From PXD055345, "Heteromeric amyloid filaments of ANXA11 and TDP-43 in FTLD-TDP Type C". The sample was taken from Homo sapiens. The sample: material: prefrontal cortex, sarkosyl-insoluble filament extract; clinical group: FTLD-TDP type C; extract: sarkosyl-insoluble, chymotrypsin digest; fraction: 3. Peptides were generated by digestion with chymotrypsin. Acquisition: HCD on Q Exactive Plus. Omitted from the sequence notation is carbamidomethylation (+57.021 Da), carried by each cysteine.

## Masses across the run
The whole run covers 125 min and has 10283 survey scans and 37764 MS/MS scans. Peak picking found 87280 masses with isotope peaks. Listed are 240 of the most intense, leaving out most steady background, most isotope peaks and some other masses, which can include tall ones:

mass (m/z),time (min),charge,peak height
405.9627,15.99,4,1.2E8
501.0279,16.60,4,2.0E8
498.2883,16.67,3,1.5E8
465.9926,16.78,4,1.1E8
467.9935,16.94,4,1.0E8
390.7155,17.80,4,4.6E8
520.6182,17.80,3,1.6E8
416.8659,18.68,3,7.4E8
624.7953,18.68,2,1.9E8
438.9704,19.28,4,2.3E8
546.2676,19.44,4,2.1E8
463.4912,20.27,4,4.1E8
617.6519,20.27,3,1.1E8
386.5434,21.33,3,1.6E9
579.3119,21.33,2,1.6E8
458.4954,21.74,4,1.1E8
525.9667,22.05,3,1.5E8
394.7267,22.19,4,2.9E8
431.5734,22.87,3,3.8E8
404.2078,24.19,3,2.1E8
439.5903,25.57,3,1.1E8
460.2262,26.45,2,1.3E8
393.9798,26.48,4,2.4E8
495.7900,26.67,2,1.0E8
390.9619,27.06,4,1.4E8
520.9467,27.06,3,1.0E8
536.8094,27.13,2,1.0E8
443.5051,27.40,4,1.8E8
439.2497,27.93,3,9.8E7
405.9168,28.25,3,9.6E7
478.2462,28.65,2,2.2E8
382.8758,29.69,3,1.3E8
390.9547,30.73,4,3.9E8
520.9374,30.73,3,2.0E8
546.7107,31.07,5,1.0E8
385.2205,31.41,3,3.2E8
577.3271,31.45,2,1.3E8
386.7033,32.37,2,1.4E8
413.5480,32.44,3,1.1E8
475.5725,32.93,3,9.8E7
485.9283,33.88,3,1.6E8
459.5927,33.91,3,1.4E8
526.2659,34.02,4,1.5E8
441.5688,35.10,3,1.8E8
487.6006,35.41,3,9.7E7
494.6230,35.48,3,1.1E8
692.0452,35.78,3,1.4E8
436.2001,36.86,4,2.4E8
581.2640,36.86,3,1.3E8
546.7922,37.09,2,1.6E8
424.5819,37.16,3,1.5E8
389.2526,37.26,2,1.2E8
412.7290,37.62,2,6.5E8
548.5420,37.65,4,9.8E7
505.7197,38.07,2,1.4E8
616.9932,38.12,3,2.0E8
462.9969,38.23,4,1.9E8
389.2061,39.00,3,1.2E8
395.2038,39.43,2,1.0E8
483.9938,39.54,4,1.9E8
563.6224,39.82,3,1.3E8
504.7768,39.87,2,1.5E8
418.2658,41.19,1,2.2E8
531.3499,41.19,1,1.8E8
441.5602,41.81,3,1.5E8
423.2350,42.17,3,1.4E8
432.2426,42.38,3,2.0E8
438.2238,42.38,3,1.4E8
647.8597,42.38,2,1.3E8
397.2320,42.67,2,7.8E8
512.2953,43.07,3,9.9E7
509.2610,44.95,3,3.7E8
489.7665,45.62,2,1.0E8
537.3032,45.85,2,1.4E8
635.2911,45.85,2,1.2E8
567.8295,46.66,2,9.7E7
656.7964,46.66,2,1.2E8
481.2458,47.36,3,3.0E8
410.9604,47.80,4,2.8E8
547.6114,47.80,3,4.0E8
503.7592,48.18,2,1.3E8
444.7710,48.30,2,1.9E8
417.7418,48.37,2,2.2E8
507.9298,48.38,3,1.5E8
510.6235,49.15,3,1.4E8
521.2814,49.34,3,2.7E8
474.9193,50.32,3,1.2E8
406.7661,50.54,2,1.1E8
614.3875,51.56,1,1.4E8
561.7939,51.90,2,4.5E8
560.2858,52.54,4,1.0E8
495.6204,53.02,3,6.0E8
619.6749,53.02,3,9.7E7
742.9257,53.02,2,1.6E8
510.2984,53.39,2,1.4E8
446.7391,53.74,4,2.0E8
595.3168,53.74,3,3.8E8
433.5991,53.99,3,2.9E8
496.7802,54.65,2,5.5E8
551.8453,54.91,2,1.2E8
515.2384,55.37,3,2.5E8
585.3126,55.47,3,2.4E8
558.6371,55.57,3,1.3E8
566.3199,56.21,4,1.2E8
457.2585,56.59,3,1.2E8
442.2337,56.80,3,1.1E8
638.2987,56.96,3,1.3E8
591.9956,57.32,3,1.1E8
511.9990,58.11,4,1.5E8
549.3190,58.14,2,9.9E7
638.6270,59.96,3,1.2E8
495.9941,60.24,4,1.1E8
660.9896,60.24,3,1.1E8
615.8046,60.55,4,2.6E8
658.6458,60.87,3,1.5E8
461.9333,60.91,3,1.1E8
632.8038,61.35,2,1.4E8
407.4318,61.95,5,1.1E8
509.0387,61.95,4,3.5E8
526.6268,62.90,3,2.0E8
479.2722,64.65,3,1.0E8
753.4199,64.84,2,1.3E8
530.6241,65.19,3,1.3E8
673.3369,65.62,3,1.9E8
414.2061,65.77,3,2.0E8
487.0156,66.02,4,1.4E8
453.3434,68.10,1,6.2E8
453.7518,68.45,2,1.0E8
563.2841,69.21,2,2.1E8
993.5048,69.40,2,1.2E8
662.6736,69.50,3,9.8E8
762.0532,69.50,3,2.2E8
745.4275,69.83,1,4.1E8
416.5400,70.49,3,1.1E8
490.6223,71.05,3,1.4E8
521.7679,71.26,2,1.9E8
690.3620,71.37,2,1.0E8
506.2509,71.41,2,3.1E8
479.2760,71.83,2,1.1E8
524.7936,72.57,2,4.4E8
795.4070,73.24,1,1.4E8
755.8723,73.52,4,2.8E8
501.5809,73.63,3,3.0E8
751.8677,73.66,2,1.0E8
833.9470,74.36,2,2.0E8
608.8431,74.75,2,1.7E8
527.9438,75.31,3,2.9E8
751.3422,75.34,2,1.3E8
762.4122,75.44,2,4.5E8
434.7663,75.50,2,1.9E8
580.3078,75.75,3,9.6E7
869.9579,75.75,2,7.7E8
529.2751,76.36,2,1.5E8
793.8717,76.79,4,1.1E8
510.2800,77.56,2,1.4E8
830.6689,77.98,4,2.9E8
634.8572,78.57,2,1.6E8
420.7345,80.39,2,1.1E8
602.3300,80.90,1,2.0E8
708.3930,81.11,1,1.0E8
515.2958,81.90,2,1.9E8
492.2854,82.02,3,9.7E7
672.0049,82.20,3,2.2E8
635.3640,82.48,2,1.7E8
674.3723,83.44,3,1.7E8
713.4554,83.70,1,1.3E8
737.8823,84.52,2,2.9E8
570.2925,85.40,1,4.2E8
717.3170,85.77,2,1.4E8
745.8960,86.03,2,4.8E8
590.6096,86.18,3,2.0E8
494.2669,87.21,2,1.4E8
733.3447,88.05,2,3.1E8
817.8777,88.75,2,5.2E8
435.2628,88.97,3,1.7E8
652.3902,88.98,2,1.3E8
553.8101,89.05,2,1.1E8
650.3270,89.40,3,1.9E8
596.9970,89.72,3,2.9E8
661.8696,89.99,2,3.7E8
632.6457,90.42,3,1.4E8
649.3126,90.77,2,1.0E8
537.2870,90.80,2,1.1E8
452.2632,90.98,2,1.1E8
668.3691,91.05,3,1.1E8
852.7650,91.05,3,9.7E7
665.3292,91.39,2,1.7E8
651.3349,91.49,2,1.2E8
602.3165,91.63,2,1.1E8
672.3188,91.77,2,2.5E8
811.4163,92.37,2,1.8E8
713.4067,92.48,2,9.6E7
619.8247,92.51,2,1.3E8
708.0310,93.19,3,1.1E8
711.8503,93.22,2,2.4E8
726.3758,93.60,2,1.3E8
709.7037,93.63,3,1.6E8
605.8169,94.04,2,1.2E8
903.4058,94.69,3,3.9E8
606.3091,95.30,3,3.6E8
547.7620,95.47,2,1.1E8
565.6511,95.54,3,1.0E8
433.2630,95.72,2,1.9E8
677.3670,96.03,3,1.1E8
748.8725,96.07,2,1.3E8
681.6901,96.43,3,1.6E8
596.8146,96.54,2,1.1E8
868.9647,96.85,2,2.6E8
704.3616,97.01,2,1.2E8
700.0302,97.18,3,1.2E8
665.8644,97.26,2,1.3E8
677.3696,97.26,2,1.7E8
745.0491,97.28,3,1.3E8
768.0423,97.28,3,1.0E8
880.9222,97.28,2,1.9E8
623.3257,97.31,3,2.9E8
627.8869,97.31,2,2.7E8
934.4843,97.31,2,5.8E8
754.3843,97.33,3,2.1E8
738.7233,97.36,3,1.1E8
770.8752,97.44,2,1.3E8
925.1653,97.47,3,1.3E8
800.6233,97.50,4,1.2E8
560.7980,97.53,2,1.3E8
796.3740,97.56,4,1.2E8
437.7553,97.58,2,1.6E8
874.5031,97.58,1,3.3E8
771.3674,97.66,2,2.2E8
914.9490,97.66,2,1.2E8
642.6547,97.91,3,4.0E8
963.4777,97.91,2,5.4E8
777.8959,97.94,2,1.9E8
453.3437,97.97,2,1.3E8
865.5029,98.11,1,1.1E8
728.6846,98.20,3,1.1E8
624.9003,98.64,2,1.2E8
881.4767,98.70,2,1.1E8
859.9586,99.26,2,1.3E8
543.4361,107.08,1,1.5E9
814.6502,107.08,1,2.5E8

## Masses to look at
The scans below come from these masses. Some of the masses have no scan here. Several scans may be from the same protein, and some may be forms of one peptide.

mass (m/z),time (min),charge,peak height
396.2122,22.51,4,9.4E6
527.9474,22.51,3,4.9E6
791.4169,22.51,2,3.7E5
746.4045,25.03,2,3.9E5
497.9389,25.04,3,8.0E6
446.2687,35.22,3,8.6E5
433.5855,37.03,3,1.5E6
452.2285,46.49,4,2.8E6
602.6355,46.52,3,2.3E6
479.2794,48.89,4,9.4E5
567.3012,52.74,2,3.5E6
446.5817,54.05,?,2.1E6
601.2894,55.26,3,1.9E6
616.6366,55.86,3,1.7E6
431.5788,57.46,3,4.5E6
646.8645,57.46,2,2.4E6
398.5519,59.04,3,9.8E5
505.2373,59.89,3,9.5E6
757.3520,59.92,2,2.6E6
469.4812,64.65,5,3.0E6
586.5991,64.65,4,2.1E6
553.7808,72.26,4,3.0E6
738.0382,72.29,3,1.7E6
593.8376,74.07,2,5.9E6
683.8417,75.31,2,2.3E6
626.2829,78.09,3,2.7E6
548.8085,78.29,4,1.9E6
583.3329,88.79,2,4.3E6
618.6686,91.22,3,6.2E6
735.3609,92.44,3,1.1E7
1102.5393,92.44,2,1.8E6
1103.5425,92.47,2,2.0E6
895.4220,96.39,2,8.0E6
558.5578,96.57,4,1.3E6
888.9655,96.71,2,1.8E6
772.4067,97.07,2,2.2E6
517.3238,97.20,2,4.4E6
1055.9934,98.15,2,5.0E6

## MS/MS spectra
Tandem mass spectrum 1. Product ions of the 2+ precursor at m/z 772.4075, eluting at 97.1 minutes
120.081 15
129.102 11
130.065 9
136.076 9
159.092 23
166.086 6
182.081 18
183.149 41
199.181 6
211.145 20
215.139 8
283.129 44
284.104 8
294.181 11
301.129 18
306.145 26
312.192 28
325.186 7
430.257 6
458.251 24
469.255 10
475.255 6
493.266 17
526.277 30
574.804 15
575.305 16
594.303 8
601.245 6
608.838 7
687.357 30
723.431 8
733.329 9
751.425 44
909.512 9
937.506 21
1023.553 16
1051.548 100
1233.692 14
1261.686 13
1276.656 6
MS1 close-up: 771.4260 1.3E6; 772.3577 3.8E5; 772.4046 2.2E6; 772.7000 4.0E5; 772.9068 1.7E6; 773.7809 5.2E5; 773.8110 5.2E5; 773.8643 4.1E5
Candidate: RGPFPPVWNPITY
Reliability: 0.99
Matched peaks:
120.081,Imm-F
136.076,Imm-Y
159.092,Imm-W
182.081,y1
183.149,int PI-CO
211.145,int PI
215.139,int IT
283.129,y2
294.181,int PPV
301.129,int WN
312.192,int PIT
325.186,int NPI
430.257,a4
458.251,b4
469.255,b8^2
475.255,y4-H2O
493.266,y4
526.277,b9^2
574.804,b10^2
575.305,b10^2 isotope
594.303,int PPVWN
723.431,a7
751.425,b7
909.512,a8
937.506,b8
1023.553,a9
1051.548,b9
1233.692,a11
1261.686,b11

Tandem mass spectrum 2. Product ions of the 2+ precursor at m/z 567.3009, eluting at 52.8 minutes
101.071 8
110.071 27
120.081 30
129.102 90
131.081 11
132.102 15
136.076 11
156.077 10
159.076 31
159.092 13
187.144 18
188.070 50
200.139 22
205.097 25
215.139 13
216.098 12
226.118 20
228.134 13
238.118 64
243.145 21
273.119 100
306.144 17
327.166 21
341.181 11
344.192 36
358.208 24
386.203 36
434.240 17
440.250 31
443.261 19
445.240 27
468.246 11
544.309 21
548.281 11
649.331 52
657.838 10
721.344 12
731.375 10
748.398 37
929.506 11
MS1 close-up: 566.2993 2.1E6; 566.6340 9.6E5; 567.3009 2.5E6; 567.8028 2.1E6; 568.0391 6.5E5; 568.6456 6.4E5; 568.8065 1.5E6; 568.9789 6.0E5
Candidate: TGNLVTNKTW
Reliability: 0.99
Matched peaks:
131.081,a2
159.076,b2
159.092,Imm-W
205.097,y1
273.119,b3
306.144,y2
344.192,int TNK
358.208,a4
386.203,b4
434.240,y3
443.261,int VTNK
445.240,int TNKT
468.246,b5-NH3
548.281,y4
649.331,y5
731.375,y6-NH3
748.398,y6
929.506,b9

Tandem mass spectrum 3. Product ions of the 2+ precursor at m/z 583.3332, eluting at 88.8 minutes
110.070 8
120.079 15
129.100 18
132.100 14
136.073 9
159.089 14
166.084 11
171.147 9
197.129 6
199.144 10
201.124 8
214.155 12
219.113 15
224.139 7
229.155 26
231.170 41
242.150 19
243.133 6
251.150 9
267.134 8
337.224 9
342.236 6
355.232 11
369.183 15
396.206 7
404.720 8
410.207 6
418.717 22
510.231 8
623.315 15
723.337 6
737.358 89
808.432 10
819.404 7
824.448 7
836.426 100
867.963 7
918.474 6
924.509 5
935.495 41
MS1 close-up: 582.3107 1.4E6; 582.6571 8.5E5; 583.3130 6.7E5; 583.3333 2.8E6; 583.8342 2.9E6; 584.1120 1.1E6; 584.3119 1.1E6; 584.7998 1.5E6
Candidate: LHDSGLNVVVL
Reliability: 0.99
Matched peaks:
110.070,Imm-H
132.100,y1
199.144,int VV
231.170,y2
251.150,b2
369.183,b7^2
410.207,b8-NH3^2
418.717,b8^2
510.231,b5
623.315,b6
737.358,b7
808.432,a8
819.404,b8-NH3
836.426,b8
918.474,b9-NH3
935.495,b9

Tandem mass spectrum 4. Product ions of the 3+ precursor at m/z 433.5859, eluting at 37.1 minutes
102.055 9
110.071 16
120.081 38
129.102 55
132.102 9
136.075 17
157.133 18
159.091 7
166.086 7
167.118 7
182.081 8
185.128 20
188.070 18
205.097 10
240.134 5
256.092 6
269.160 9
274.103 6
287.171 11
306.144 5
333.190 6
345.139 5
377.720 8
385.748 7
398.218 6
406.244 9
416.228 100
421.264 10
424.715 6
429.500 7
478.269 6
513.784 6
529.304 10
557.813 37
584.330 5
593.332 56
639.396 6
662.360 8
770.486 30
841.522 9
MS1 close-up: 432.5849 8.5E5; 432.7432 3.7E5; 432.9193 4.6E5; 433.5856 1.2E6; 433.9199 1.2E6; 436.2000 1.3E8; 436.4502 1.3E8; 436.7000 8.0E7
Candidate: IAGSEAPKRGSIL
Reliability: 0.99
Matched peaks:
102.055,Imm-E
132.102,y1
157.133,a2
167.118,b2-H2O
185.128,b2
256.092,int GSE-H2O
274.103,int GSE
345.139,int AGSE
385.748,y7^2
421.264,y8^2
529.304,y10^2
557.813,y11^2
584.330,b12^2
593.332,y12^2
639.396,int PKRGSI
770.486,y7
841.522,y8

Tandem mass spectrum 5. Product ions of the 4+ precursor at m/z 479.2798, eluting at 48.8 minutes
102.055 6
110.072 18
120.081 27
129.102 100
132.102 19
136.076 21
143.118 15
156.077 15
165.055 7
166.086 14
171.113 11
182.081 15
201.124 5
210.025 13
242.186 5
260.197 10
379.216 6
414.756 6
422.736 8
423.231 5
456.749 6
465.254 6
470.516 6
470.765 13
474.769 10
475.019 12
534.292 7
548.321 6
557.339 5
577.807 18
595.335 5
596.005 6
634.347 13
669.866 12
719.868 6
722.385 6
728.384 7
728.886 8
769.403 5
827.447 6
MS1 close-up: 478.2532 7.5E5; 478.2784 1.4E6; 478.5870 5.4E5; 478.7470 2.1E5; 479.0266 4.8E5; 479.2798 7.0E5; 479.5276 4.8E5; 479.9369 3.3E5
Candidate: KLKSNDNEERLQVVKL picked at isotope +1
Reliability: 0.90
Matched peaks:
102.055,Imm-E
132.102,y1
242.186,b2
260.197,y2
474.769,prec-NH3^4
475.019,prec-NH3^4 isotope
548.321,y9-H2O^2
557.339,y9^2
719.868,b12-NH3^2
728.384,b12^2
728.886,y12^2
769.403,b13-NH3^2
827.447,b14^2

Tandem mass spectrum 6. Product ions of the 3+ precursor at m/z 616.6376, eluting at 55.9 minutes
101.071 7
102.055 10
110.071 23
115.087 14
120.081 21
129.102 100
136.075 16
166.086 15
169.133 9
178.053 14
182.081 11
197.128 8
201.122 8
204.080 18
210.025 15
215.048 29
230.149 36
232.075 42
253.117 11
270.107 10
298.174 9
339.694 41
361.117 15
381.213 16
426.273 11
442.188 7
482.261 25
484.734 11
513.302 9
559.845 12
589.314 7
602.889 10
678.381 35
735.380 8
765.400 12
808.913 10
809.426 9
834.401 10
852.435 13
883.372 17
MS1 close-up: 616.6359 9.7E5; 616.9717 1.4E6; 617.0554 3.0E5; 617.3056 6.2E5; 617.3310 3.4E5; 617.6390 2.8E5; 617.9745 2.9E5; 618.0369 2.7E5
Candidate: ACEVTHQGLSSPVTKSF
Reliability: 0.99
Matched peaks:
101.071,Imm-Q
102.055,Imm-E
110.071,Imm-H
120.081,Imm-F
166.086,y1
169.133,int PV-CO
197.128,int PV
201.122,int VT
204.080,a2
230.149,int TK
232.075,b2
253.117,y2
298.174,int PVT
339.694,y6^2
361.117,b3
381.213,y3
426.273,int PVTK
442.188,b8^2
482.261,y4
513.302,int PVTKS
678.381,y6
735.380,y14-H2O^2
808.913,y15^2
852.435,y8
883.372,b8

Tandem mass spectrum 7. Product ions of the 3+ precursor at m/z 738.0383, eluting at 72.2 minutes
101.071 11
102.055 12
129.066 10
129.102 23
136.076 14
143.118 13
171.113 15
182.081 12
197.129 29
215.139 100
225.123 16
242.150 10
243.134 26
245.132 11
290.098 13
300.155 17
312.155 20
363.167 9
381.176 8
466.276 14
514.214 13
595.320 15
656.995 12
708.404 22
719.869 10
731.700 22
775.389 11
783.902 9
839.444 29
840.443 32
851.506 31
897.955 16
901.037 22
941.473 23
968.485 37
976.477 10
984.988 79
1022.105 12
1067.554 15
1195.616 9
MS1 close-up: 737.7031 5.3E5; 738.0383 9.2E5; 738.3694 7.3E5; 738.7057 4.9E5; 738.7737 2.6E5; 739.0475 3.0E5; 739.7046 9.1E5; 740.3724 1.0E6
Candidate: ELSSDLQDKQVEMLERKY picked at isotope +1
Reliability: 0.99
Matched peaks:
101.071,Imm-Q
102.055,a1
136.076,Imm-Y
182.081,y1
215.139,a2
225.123,b2-H2O
242.150,int LQ
243.134,b2
245.132,int ML
290.098,int SSD
312.155,b3-H2O
466.276,y3
514.214,b5-H2O
595.320,y4
656.995,y16^3
708.404,y5
719.869,y11^2
731.700,prec-H2O^3
775.389,y12-NH3^2
783.902,y12^2
839.444,y6
840.443,y13^2
897.955,y14^2
941.473,y15^2
968.485,y7
976.477,y16-NH3^2
984.988,y16^2
1067.554,y8
1195.616,y9

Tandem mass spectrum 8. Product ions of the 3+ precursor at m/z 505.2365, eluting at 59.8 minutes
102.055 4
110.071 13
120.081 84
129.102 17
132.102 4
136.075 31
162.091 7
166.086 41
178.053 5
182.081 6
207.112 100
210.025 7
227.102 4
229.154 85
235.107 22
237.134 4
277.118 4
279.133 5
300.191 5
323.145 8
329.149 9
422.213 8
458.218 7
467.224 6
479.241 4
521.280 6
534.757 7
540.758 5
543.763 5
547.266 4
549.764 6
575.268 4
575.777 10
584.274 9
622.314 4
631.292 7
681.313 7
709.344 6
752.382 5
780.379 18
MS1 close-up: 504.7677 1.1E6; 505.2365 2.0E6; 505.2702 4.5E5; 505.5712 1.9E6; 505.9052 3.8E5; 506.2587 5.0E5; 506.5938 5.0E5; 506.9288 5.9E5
Candidate: SFEGPEKVHSSYF
Reliability: 0.99
Matched peaks:
102.055,Imm-E
110.071,Imm-H
120.081,Imm-F
136.075,Imm-Y
166.086,y1
207.112,a2
227.102,int PE
235.107,b2
237.134,int VH
277.118,int FE
329.149,y2
540.758,b10-H2O^2
547.266,y9^2
549.764,b10^2
575.777,y10^2
584.274,b11-H2O^2
631.292,y11-H2O^2

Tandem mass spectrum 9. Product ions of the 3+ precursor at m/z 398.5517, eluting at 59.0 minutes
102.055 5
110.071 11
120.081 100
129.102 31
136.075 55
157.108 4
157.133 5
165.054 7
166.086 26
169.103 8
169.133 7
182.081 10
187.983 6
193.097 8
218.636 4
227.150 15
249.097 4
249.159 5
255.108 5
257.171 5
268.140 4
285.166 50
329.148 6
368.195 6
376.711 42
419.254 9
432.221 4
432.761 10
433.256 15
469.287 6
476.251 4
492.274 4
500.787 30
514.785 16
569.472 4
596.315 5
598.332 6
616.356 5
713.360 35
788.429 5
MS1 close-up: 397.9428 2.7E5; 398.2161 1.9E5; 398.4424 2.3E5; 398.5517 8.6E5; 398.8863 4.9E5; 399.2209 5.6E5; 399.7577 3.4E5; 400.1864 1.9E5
Candidate: RQPVDRIYF
Reliability: 0.99
Matched peaks:
120.081,Imm-F
136.075,Imm-Y
166.086,y1
257.171,a2
268.140,b2-NH3
285.166,b2
329.148,y2
368.195,b6-NH3^2
376.711,b6^2
433.256,b7^2
514.785,b8^2
596.315,b5
598.332,y4
713.360,y5

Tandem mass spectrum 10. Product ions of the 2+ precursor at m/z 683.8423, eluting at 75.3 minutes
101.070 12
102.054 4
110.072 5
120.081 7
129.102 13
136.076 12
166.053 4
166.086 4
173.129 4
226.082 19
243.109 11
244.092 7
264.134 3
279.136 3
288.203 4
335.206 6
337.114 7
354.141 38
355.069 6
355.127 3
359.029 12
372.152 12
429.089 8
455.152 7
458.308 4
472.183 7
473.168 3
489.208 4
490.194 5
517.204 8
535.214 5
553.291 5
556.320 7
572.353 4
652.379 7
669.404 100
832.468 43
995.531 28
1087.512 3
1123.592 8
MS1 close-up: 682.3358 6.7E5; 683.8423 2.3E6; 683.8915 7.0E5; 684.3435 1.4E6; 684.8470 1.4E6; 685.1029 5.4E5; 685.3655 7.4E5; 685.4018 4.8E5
Candidate: ENQYYPNGIRL
Reliability: 0.99
Matched peaks:
101.070,Imm-Q
102.054,a1
136.076,Imm-Y
226.082,b2-H2O
243.109,int NQ
244.092,b2
288.203,y2
335.206,y6^2
354.141,b3-H2O
355.127,b3-NH3
372.152,b3
458.308,y4
517.204,b4-H2O
535.214,b4
572.353,y5
652.379,y6-NH3
669.404,y6
832.468,y7
995.531,y8
1123.592,y9

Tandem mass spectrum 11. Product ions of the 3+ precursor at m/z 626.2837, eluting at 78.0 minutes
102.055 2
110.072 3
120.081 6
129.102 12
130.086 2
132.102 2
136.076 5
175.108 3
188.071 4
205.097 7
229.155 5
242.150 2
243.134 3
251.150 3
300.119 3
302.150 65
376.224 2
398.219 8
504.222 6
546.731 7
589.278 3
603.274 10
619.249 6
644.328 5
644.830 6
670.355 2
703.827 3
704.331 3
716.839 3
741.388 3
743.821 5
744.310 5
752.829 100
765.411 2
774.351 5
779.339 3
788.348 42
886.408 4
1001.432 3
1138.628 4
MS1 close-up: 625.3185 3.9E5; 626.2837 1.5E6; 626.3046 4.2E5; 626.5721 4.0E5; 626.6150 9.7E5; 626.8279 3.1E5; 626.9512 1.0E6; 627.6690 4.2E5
Candidate: RTMDDMGREIPSDAPW
Reliability: 0.90
Matched peaks:
102.055,Imm-E
205.097,y1
243.134,int EI
300.119,int PSD
302.150,y2
504.222,b4
546.731,b9^2
603.274,b10^2
619.249,b5
743.821,b13-H2O^2
744.310,b13-NH3^2
752.829,b13^2
779.339,b14-H2O^2
788.348,b14^2

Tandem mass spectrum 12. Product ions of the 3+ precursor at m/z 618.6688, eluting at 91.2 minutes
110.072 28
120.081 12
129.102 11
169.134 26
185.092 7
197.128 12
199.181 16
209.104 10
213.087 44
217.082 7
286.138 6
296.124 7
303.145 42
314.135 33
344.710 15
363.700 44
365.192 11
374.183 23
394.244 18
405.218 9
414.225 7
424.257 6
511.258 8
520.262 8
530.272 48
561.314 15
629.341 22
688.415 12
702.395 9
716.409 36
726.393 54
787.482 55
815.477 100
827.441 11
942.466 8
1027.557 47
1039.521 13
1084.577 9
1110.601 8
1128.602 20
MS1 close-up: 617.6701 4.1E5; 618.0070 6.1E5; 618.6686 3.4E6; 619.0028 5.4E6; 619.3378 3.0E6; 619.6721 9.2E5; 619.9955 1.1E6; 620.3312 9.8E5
Candidate: LIERGFVPDTPVGVAHF
Reliability: 0.99
Matched peaks:
110.072,Imm-H
120.081,Imm-F
169.134,int VP-CO
185.092,int PD-CO
197.128,int VP
199.181,a2
209.104,int AH
213.087,int PD
217.082,int DT
296.124,int PDT-H2O
303.145,y2
314.135,int PDT
363.700,y7^2
365.192,int GVAH
374.183,y3
405.218,y8-H2O^2
414.225,y8^2
424.257,int PVGVA
511.258,y10-H2O^2
520.262,y10^2
530.272,y5
561.314,int PVGVAH
629.341,y6
688.415,a6
716.409,b6
726.393,y7
787.482,a7
815.477,b7
827.441,y8
942.466,y9
1027.557,b9
1039.521,y10
1110.601,b10-H2O
1128.602,b10

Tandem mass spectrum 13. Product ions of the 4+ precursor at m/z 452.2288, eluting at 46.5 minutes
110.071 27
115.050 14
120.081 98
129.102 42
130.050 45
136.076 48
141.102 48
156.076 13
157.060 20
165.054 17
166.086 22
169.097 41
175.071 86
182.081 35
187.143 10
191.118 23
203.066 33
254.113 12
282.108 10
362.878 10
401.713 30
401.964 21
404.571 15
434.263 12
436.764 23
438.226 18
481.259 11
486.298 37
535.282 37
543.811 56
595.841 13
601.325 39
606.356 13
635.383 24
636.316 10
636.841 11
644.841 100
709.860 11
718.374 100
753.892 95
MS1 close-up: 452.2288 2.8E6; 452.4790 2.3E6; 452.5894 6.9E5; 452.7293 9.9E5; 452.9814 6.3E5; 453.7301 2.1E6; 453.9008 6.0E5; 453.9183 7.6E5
Candidate: DSPAFSN[Deamidated]DVIRKRHY
Reliability: 0.99
Matched peaks:
110.071,Imm-H
120.081,Imm-F
136.076,Imm-Y
141.102,int PA-CO
169.097,int PA
175.071,a2
182.081,y1
203.066,b2
282.108,b3-H2O
362.878,y8^3
401.713,y13^4
401.964,y13^4 isotope
436.764,y6^2
486.298,y7^2
535.282,y13^3
543.811,y8^2
601.325,y9^2
644.841,y10^2
709.860,y11-NH3^2
718.374,y11^2
753.892,y12^2

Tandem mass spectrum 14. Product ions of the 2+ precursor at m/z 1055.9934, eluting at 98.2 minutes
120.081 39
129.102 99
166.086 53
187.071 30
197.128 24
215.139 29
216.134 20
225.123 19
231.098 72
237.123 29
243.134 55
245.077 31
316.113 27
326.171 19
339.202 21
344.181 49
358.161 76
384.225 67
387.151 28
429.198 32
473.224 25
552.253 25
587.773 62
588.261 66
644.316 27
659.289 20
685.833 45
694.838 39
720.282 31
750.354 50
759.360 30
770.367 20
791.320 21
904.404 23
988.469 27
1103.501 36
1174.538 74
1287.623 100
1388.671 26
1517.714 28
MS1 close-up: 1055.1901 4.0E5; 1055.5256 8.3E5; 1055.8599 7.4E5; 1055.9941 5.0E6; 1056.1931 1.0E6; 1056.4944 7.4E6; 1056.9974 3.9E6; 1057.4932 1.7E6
Candidate: KSPAPSSDFADAITELEDAF
Reliability: 0.99
Matched peaks:
120.081,Imm-F
166.086,y1
187.071,int AD
197.128,int IT-H2O
215.139,int IT
216.134,b2
225.123,int EL-H2O
231.098,int TE
237.123,y2
243.134,int EL
245.077,int ED
316.113,int EDA
326.171,int ITE-H2O
344.181,int ITE
358.161,int LED
384.225,b4
387.151,int PSSD
429.198,int LEDA
473.224,int TELE
552.253,b11^2
587.773,b12^2
644.316,b13^2
685.833,b14-H2O^2
694.838,b14^2
750.354,b15-H2O^2
759.360,b15^2
770.367,b8
988.469,b10
1103.501,b11
1174.538,b12
1287.623,b13
1388.671,b14
1517.714,b15

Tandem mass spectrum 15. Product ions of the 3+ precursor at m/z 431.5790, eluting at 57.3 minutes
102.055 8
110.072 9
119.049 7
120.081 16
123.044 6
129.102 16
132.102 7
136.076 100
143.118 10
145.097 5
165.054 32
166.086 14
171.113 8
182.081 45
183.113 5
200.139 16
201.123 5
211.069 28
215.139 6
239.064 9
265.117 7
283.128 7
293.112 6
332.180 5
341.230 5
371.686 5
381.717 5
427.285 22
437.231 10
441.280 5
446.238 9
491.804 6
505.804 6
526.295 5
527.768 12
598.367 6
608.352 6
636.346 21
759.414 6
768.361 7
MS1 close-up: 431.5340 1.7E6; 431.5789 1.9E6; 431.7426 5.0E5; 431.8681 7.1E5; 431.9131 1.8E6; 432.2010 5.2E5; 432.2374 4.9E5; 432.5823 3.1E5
Candidate: RLAKELGLETY
Reliability: 0.99
Matched peaks:
102.055,Imm-E
136.076,Imm-Y
182.081,y1
265.117,y2-H2O
283.128,y2
341.230,b3
441.280,b8^2
505.804,b9^2
598.367,b5

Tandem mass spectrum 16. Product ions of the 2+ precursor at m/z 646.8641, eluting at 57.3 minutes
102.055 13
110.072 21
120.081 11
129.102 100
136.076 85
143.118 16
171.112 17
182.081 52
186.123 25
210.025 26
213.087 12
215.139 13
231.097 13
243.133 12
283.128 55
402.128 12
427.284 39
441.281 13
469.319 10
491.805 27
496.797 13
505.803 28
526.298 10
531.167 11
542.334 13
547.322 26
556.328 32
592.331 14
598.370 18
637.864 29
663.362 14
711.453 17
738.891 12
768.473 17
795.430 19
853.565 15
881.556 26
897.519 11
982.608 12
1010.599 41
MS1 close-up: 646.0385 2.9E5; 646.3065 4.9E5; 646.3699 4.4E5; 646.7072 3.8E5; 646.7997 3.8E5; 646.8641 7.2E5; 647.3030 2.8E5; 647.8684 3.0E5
The same neutral mass as scan 15, at another charge and at about the same time. Recurring here: that scan's b5, b8^2, b9^2, y1 and y2.
Candidate: RLAKELGLETY
Reliability: 0.99
Matched peaks:
102.055,Imm-E
136.076,Imm-Y
143.118,int LG-CO
171.112,int LG
182.081,y1
213.087,int ET-H2O
215.139,int EL-CO
231.097,int ET
243.133,int EL
283.128,y2
441.281,b8^2
469.319,b4
496.797,b9-H2O^2
505.803,b9^2
547.322,b10-H2O^2
556.328,b10^2
598.370,b5
637.864,prec-H2O^2
711.453,b6
768.473,b7
853.565,a8
881.556,b8
982.608,a9
1010.599,b9

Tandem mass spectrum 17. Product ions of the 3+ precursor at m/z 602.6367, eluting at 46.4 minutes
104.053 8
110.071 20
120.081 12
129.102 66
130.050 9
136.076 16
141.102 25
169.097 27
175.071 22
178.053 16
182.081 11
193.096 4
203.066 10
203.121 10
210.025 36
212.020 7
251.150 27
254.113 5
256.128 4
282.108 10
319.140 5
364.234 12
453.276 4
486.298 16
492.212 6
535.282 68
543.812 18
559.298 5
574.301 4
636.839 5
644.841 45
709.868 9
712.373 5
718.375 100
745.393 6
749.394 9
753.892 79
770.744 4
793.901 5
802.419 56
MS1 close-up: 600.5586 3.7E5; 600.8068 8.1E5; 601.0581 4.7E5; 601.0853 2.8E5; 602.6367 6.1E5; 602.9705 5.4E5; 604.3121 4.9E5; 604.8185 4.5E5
The same neutral mass as scan 13, in a different charge state and at about the same time. Recurring here: that scan's b2, y1, y7^2, y8^2, y10^2, y11^2, y12^2 and y13^3.
Candidate: DSPAFSN[Deamidated]DVIRKRHY
Reliability: 0.98
Matched peaks:
110.071,Imm-H
120.081,Imm-F
136.076,Imm-Y
141.102,int PA-CO
169.097,int PA
175.071,a2
182.081,y1
203.066,b2
256.128,int SPA
282.108,b3-H2O
319.140,y2
486.298,y7^2
535.282,y13^3
543.812,y8^2
644.841,y10^2
709.868,y11-NH3^2
718.375,y11^2
753.892,y12^2
793.901,y13-NH3^2
802.419,y13^2

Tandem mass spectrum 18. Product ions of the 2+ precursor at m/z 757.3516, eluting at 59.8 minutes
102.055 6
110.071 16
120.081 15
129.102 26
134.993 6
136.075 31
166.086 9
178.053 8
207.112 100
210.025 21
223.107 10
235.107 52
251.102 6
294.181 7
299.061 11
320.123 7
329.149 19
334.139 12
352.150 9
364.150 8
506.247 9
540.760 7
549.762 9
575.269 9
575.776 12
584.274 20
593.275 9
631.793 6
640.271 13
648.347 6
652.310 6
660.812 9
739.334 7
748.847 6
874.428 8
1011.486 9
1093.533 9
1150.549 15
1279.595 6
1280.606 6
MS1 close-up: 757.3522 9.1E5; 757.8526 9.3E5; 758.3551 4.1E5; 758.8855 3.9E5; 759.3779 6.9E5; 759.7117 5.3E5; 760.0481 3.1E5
The same neutral mass as scan 8, in a different charge state and at about the same time. The peaks in common include scan 8's b2, b10^2, y1, y2 and y10^2.
Candidate: SFEGPEKVHSSYF
Reliability: 0.99
Matched peaks:
102.055,Imm-E
110.071,Imm-H
120.081,Imm-F
136.075,Imm-Y
166.086,y1
207.112,a2
223.107,int SY-CO
235.107,b2
251.102,int SY
329.149,y2
334.139,int FEG
364.150,b3
506.247,b9^2
540.760,b10-H2O^2
549.762,b10^2
575.776,y10^2
584.274,b11-H2O^2
593.275,b11^2
640.271,y5
739.334,y6
874.428,b8
1011.486,b9
1093.533,y9
1150.549,y10
1279.595,y11
1280.606,y11 isotope

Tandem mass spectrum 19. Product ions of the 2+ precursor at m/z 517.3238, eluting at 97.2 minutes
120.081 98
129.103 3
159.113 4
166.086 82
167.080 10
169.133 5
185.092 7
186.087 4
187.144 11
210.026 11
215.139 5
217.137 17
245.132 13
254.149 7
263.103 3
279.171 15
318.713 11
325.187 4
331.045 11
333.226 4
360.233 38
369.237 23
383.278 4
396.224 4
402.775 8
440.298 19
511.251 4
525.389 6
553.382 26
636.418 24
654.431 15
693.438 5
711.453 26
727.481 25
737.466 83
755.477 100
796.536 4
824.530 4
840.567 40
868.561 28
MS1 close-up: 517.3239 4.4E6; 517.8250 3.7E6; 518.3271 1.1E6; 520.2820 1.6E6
Candidate: RLIGLTTIF
Reliability: 0.95
Matched peaks:
120.081,Imm-F
166.086,y1
187.144,int LT-CO
215.139,int LT
279.171,y2
318.713,b6-H2O^2
369.237,b7-H2O^2
383.278,b3
440.298,b4
525.389,a5
553.382,b5
636.418,b6-H2O
654.431,b6
727.481,a7
737.466,b7-H2O
755.477,b7
840.567,a8
868.561,b8

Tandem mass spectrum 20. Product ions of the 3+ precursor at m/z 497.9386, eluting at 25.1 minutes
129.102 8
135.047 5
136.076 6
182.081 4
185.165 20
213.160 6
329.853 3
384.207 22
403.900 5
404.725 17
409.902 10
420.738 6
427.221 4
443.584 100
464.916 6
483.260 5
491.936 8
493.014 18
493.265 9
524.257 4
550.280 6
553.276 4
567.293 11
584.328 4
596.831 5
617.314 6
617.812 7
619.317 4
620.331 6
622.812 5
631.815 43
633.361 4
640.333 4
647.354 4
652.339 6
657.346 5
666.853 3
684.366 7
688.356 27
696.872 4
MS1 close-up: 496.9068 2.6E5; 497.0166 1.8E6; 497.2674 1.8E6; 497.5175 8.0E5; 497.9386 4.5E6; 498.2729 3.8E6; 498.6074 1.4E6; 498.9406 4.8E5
Candidate: VLEARDRVGGRTY
Reliability: 0.99
Matched peaks:
136.076,Imm-Y
182.081,y1
185.165,a2
213.160,b2
384.207,y10^3
404.725,y7^2
420.738,b7^2
427.221,y11^3
464.916,y12^3
491.936,prec-H2O^3
553.276,y5
567.293,y10-NH3^2
596.831,b11-NH3^2
631.815,y11-NH3^2
640.333,y11^2
647.354,b12-NH3^2
652.339,y6
684.366,b6
688.356,y12-NH3^2
696.872,y12^2

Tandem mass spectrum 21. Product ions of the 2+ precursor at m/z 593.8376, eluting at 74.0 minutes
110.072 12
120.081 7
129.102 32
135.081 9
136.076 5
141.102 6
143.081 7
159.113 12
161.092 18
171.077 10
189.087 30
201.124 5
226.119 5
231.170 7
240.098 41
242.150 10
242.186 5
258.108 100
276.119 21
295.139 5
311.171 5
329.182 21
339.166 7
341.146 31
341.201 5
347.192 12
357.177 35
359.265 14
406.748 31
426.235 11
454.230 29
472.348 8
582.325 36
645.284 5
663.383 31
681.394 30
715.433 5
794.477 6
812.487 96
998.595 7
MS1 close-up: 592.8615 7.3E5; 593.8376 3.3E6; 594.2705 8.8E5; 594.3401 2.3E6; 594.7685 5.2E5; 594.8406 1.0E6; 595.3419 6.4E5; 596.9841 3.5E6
Candidate: TSSVPGADIKVL
Reliability: 0.99
Matched peaks:
161.092,a2
171.077,b2-H2O
189.087,b2
226.119,int PGA
231.170,y2
242.186,int IK
258.108,b3-H2O
276.119,b3
341.146,int PGAD
357.177,b4-H2O
359.265,y3
406.748,y8^2
454.230,b5-H2O
472.348,y4
582.325,int PGADIK
715.433,y7
794.477,y8-H2O
812.487,y8
998.595,y10

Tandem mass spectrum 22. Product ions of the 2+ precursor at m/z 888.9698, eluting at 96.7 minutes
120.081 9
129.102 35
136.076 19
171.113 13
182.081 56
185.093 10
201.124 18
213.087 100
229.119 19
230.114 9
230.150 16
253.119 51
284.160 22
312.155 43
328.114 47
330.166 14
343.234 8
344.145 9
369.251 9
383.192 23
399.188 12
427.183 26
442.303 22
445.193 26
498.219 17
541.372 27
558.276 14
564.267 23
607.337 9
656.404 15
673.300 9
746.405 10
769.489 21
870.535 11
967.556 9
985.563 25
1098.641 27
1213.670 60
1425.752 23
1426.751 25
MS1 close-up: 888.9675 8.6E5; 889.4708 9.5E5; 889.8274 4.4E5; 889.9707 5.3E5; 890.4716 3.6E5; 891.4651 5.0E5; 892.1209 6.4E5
Candidate: TKLVVDLTDIDPDVAY
Reliability: 0.99
Matched peaks:
136.076,Imm-Y
171.113,int VA
182.081,y1
185.093,int DP-CO
201.124,int DL-CO
213.087,int DP
229.119,int DL
230.150,b2
253.119,y2
312.155,int PDV
328.114,int DPD
330.166,int DLT
343.234,b3
344.145,int DID
383.192,int PDVA
427.183,int DPDV
442.303,b4
445.193,int DLTD
541.372,b5
564.267,y5
607.337,b11^2
656.404,b6
769.489,b7
870.535,b8
967.556,b9-H2O
985.563,b9
1098.641,b10
1213.670,b11
1425.752,b13
1426.751,b13 isotope

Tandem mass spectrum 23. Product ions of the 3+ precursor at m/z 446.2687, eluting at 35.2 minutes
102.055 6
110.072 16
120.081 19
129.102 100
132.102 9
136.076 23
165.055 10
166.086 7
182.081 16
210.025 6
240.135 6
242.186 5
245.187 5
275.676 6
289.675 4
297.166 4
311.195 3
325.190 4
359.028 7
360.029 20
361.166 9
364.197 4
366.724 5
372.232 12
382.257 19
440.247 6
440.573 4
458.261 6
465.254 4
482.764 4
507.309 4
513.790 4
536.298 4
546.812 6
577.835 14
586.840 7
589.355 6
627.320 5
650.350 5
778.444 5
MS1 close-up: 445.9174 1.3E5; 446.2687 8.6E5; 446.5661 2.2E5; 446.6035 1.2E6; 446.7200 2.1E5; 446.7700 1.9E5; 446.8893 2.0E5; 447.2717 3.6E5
Candidate: LKQHAAVSEKLL
Reliability: 0.99
Matched peaks:
102.055,Imm-E
110.072,Imm-H
132.102,y1
242.186,b2
245.187,y2
289.675,b5^2
325.190,b6^2
482.764,b9^2
507.309,b4
546.812,b10^2
589.355,y5

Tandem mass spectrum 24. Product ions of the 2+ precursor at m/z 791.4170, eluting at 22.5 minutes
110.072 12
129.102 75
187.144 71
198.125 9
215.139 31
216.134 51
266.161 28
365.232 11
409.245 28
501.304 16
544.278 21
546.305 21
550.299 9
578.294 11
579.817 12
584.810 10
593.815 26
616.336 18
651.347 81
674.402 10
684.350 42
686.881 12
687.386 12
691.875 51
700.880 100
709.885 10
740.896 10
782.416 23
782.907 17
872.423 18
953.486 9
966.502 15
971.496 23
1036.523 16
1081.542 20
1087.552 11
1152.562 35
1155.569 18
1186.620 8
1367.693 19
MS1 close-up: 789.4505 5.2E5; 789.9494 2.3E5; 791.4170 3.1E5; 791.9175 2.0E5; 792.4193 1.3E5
Candidate: TLSKADYEKHKVY
Reliability: 0.99
Matched peaks:
110.072,Imm-H
187.144,a2
198.125,int SK-H2O
215.139,b2
216.134,int SK
266.161,int KH
365.232,int HKV
409.245,y3
501.304,b5
546.305,y4
578.294,b10-H2O^2
616.336,b6
651.347,b11^2
674.402,y5
684.350,y11^2
691.875,b12-H2O^2
700.880,b12^2
740.896,y12^2
782.416,prec-H2O^2
782.907,prec-NH3^2
966.502,y7
1036.523,b9
1081.542,y8
1152.562,y9
1155.569,b10-H2O
1367.693,y11

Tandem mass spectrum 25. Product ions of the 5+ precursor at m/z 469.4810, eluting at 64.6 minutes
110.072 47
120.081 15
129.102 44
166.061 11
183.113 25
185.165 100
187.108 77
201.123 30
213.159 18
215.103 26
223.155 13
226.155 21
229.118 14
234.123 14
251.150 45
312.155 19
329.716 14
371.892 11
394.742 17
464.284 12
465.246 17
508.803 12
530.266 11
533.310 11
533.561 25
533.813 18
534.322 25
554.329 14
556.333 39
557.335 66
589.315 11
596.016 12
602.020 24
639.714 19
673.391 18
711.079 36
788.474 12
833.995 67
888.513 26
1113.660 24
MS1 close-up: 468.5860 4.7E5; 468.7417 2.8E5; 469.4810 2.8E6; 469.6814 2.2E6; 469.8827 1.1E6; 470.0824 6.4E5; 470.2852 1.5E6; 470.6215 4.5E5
Candidate: VIDVLHPGKATVPKTEIREKL
Reliability: 0.90
Matched peaks:
110.072,Imm-H
183.113,int TV-H2O
185.165,a2
187.108,int DV-CO
201.123,int TV
213.159,b2
215.103,int DV
223.155,int LH-CO
226.155,int PK
229.118,int ID
251.150,int LH
329.716,y5^2
371.892,y9^3
465.246,int DVLH
554.329,int PGKATV
556.333,y15^3
557.335,y9^2
602.020,y16^3
639.714,y17^3
711.079,y19^3
833.995,y15^2
888.513,y7
1113.660,y9

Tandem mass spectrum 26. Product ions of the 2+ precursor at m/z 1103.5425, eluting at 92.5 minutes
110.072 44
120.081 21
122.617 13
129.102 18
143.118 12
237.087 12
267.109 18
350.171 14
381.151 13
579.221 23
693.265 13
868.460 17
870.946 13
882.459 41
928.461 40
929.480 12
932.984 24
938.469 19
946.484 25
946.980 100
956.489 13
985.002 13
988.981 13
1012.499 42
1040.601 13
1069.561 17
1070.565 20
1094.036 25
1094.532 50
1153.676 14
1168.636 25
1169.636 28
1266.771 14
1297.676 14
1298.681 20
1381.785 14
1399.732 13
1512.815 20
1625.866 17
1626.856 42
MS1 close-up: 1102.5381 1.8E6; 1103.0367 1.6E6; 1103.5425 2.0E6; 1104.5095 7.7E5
Candidate: IDQTRENVLVETLN[Deamidated]HEMY picked at isotope +1
Reliability: 0.75
Runners-up: IDQTRENVLVETLNHEMY picked at isotope +2 0.15
Matched peaks (best match):
110.072,Imm-H
267.109,int HE
579.221,y4
882.459,b15^2
938.469,b8-H2O
946.980,b16^2
956.489,b8
988.981,y16^2
1012.499,b17^2
1069.561,b9
1070.565,b9 isotope
1094.036,prec-H2O^2
1094.532,prec-NH3^2
1168.636,b10
1169.636,b10 isotope
1297.676,b11
1298.681,b11 isotope
1626.856,b14

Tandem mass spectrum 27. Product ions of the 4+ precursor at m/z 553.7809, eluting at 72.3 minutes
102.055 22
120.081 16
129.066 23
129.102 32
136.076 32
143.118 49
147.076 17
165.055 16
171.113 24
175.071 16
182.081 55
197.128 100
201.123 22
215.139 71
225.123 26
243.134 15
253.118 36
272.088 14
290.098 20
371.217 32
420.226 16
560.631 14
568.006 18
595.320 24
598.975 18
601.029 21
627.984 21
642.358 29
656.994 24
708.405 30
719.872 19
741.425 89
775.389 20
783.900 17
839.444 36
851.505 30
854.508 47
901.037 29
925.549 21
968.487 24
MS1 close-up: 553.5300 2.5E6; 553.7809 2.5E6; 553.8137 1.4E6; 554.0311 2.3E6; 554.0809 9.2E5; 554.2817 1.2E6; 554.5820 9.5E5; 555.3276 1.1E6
Candidate: ELSSDLQDKQVEMLERKY picked at isotope +1
Reliability: 0.99
Matched peaks:
102.055,a1
136.076,Imm-Y
147.076,y2-NH3^2
175.071,int SS
182.081,y1
201.123,int LS
215.139,a2
225.123,b2-H2O
243.134,b2
272.088,int SSD-H2O
290.098,int SSD
420.226,y6^2
560.631,y13^3
595.320,y4
598.975,y14^3
627.984,y15^3
656.994,y16^3
708.405,y5
719.872,y11^2
775.389,y12-NH3^2
783.900,y12^2
839.444,y6
968.487,y7

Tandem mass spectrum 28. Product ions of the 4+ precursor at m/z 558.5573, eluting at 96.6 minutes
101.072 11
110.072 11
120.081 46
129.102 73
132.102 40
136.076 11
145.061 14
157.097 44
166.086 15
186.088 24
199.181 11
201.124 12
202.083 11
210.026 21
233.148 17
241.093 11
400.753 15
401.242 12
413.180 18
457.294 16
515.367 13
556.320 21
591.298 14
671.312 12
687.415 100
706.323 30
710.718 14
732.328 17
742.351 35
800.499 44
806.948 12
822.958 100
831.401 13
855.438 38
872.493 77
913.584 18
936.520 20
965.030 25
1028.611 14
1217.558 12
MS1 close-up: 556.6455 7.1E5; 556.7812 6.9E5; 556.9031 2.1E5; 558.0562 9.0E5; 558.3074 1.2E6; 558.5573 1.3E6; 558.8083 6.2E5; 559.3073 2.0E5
Candidate: VGGSGQVSERIMDLLGDRVKL picked at isotope +2
Reliability: 0.99
Matched peaks:
101.072,Imm-Q
129.102,a2
132.102,y1
145.061,int GS
157.097,b2
186.088,int GQ
202.083,int GGS
400.753,y7^2
457.294,y8^2
515.367,y4
687.415,y6
710.718,y20^3
800.499,y7
822.958,y14^2
872.493,y15^2
913.584,y8
936.520,y16^2
965.030,y17^2
1028.611,y9

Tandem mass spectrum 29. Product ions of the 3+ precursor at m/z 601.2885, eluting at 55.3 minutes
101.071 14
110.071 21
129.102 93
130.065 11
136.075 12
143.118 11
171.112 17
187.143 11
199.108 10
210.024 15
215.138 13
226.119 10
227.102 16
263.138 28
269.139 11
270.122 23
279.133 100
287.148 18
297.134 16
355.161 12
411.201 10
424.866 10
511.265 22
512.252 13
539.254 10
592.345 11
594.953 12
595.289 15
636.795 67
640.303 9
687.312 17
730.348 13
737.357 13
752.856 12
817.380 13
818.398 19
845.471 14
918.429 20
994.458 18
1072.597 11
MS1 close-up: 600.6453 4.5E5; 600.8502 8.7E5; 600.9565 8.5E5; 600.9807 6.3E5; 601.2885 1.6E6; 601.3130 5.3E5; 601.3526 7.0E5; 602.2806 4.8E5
Candidate: QWLTPEQTSGKEHPY picked at isotope +1
Reliability: 0.90
Matched peaks:
101.071,a1
110.071,Imm-H
136.075,Imm-Y
171.112,int TP-CO
187.143,int LT-CO
199.108,int TP
215.138,int LT
227.102,int PE
279.133,y2
287.148,a2
297.134,b2-H2O
355.161,int PEQ
411.201,b3-NH3
511.265,b4-H2O
512.252,b4-NH3
594.953,prec-H2O^3
595.289,prec-H2O^3 isotope
636.795,y11^2
687.312,y12^2
730.348,y6
737.357,b6-H2O
752.856,b13-H2O^2
817.380,y7
918.429,y8

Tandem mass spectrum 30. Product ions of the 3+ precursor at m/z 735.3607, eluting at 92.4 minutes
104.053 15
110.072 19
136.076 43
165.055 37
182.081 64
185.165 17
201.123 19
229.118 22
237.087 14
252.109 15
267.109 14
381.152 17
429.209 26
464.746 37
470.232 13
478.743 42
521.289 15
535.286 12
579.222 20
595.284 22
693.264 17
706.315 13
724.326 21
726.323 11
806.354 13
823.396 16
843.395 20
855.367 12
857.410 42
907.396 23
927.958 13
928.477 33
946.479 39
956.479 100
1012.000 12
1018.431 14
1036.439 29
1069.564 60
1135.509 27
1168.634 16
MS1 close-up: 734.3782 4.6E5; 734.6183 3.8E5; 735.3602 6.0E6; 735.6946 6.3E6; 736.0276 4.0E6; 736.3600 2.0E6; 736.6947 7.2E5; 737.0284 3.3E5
Candidate: IDQTRENVLVETLNHEMY
Reliability: 0.99
Matched peaks:
104.053,Imm-M
110.072,Imm-H
136.076,Imm-Y
182.081,y1
201.123,a2
229.118,b2
252.109,int NH
267.109,int HE
381.152,int NHE
429.209,b7^2
470.232,b8-NH3^2
478.743,b8^2
535.286,b9^2
579.222,y4
693.264,y5
806.354,y6
857.410,b7
907.396,y7
946.479,b16^2
956.479,b8
1012.000,b17^2
1018.431,y8-H2O
1036.439,y8
1069.564,b9
1135.509,y9
1168.634,b10

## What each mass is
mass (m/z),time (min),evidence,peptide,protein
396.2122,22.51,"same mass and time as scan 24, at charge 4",TLSKADYEKHKVY,IGKC (or a close relative)
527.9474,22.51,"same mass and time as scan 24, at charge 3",TLSKADYEKHKVY,IGKC (or a close relative)
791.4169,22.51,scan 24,TLSKADYEKHKVY,IGKC (or a close relative)
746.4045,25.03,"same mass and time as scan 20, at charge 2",VLEARDRVGGRTY,MAOB (or a close relative)
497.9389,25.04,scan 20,VLEARDRVGGRTY,MAOB (or a close relative)
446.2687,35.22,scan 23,LKQHAAVSEKLL,PDS5B
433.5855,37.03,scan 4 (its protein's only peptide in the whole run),IAGSEAPKRGSIL,KCNQ2 (rests on one peptide)
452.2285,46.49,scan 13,DSPAFSN[Deamidated]DVIRKRHY,IQSEC1
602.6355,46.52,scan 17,DSPAFSN[Deamidated]DVIRKRHY,IQSEC1
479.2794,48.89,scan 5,KLKSNDNEERLQVVKL picked at isotope +1,PDS5B
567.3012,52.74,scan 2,TGNLVTNKTW,LTA4H
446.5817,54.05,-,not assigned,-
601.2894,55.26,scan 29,QWLTPEQTSGKEHPY picked at isotope +1,LTA4H
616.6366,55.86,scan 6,ACEVTHQGLSSPVTKSF,IGKC (or a close relative)
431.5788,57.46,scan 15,RLAKELGLETY,MAOB
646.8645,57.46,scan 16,RLAKELGLETY,MAOB
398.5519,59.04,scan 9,RQPVDRIYF,MAOB
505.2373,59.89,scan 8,SFEGPEKVHSSYF,IQSEC1
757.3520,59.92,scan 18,SFEGPEKVHSSYF,IQSEC1
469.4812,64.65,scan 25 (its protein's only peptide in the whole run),VIDVLHPGKATVPKTEIREKL,RPS24 (rests on one peptide)
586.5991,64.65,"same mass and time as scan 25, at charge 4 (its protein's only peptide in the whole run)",VIDVLHPGKATVPKTEIREKL,RPS24 (rests on one peptide)
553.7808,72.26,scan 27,ELSSDLQDKQVEMLERKY picked at isotope +1,IQSEC1
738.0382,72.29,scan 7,ELSSDLQDKQVEMLERKY picked at isotope +1,IQSEC1
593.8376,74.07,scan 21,TSSVPGADIKVL,IQSEC1
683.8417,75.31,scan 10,ENQYYPNGIRL,IQSEC1
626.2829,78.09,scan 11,RTMDDMGREIPSDAPW,MAOB
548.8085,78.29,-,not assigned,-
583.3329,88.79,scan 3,LHDSGLNVVVL,MAOB
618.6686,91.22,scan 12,LIERGFVPDTPVGVAHF,IQSEC1
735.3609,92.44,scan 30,IDQTRENVLVETLNHEMY,MAOB
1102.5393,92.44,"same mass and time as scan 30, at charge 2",IDQTRENVLVETLNHEMY,MAOB
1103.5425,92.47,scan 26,IDQTRENVLVETLN[Deamidated]HEMY picked at isotope +1 (uncertain),MAOB
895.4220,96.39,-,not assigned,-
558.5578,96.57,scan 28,VGGSGQVSERIMDLLGDRVKL picked at isotope +2,MAOB
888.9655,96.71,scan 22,TKLVVDLTDIDPDVAY,LTA4H
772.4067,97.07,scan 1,RGPFPPVWNPITY,MAOB
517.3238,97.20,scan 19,RLIGLTTIF,MAOB
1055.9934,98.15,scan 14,KSPAPSSDFADAITELEDAF,IQSEC1

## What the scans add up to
- Scans 1, 3, 9, 11, 15, 16, 19, 20, 26, 28 and 30: 9 peptides of Amine oxidase [flavin-containing] B (MAOB, P27338). These scans cover residues 23-44, 70-80, 100-112, 120-135, 211-231, 238-255, 415-423 and 494-502 of its 520 residues. 1 of the peptides could also come from a close relative.
- Scans 2, 22 and 29: 3 peptides of Leukotriene A-4 hydrolase (LTA4H, P09960). These scans cover residues 117-131, 303-312 and 364-379 of its 611 residues.
- Scans 5 and 23: 2 peptides of Sister chromatid cohesion protein PDS5 homolog B (PDS5B, Q9NTI5). These scans cover residues 280-295 and 973-984 of its 1447 residues.
- Scans 6 and 24: 2 peptides of Immunoglobulin kappa constant (IGKC, P01834). These scans cover residues 73-102 of its 107 residues. Each could also come from a close relative.
- Scans 7, 8, 10, 12, 13, 14, 17, 18, 21 and 27: 7 peptides of IQ motif and SEC7 domain-containing protein 1 (IQSEC1, Q6DN90). These scans cover residues 111-128, 180-192, 224-243, 514-528, 546-562 and 817-839 of its 963 residues.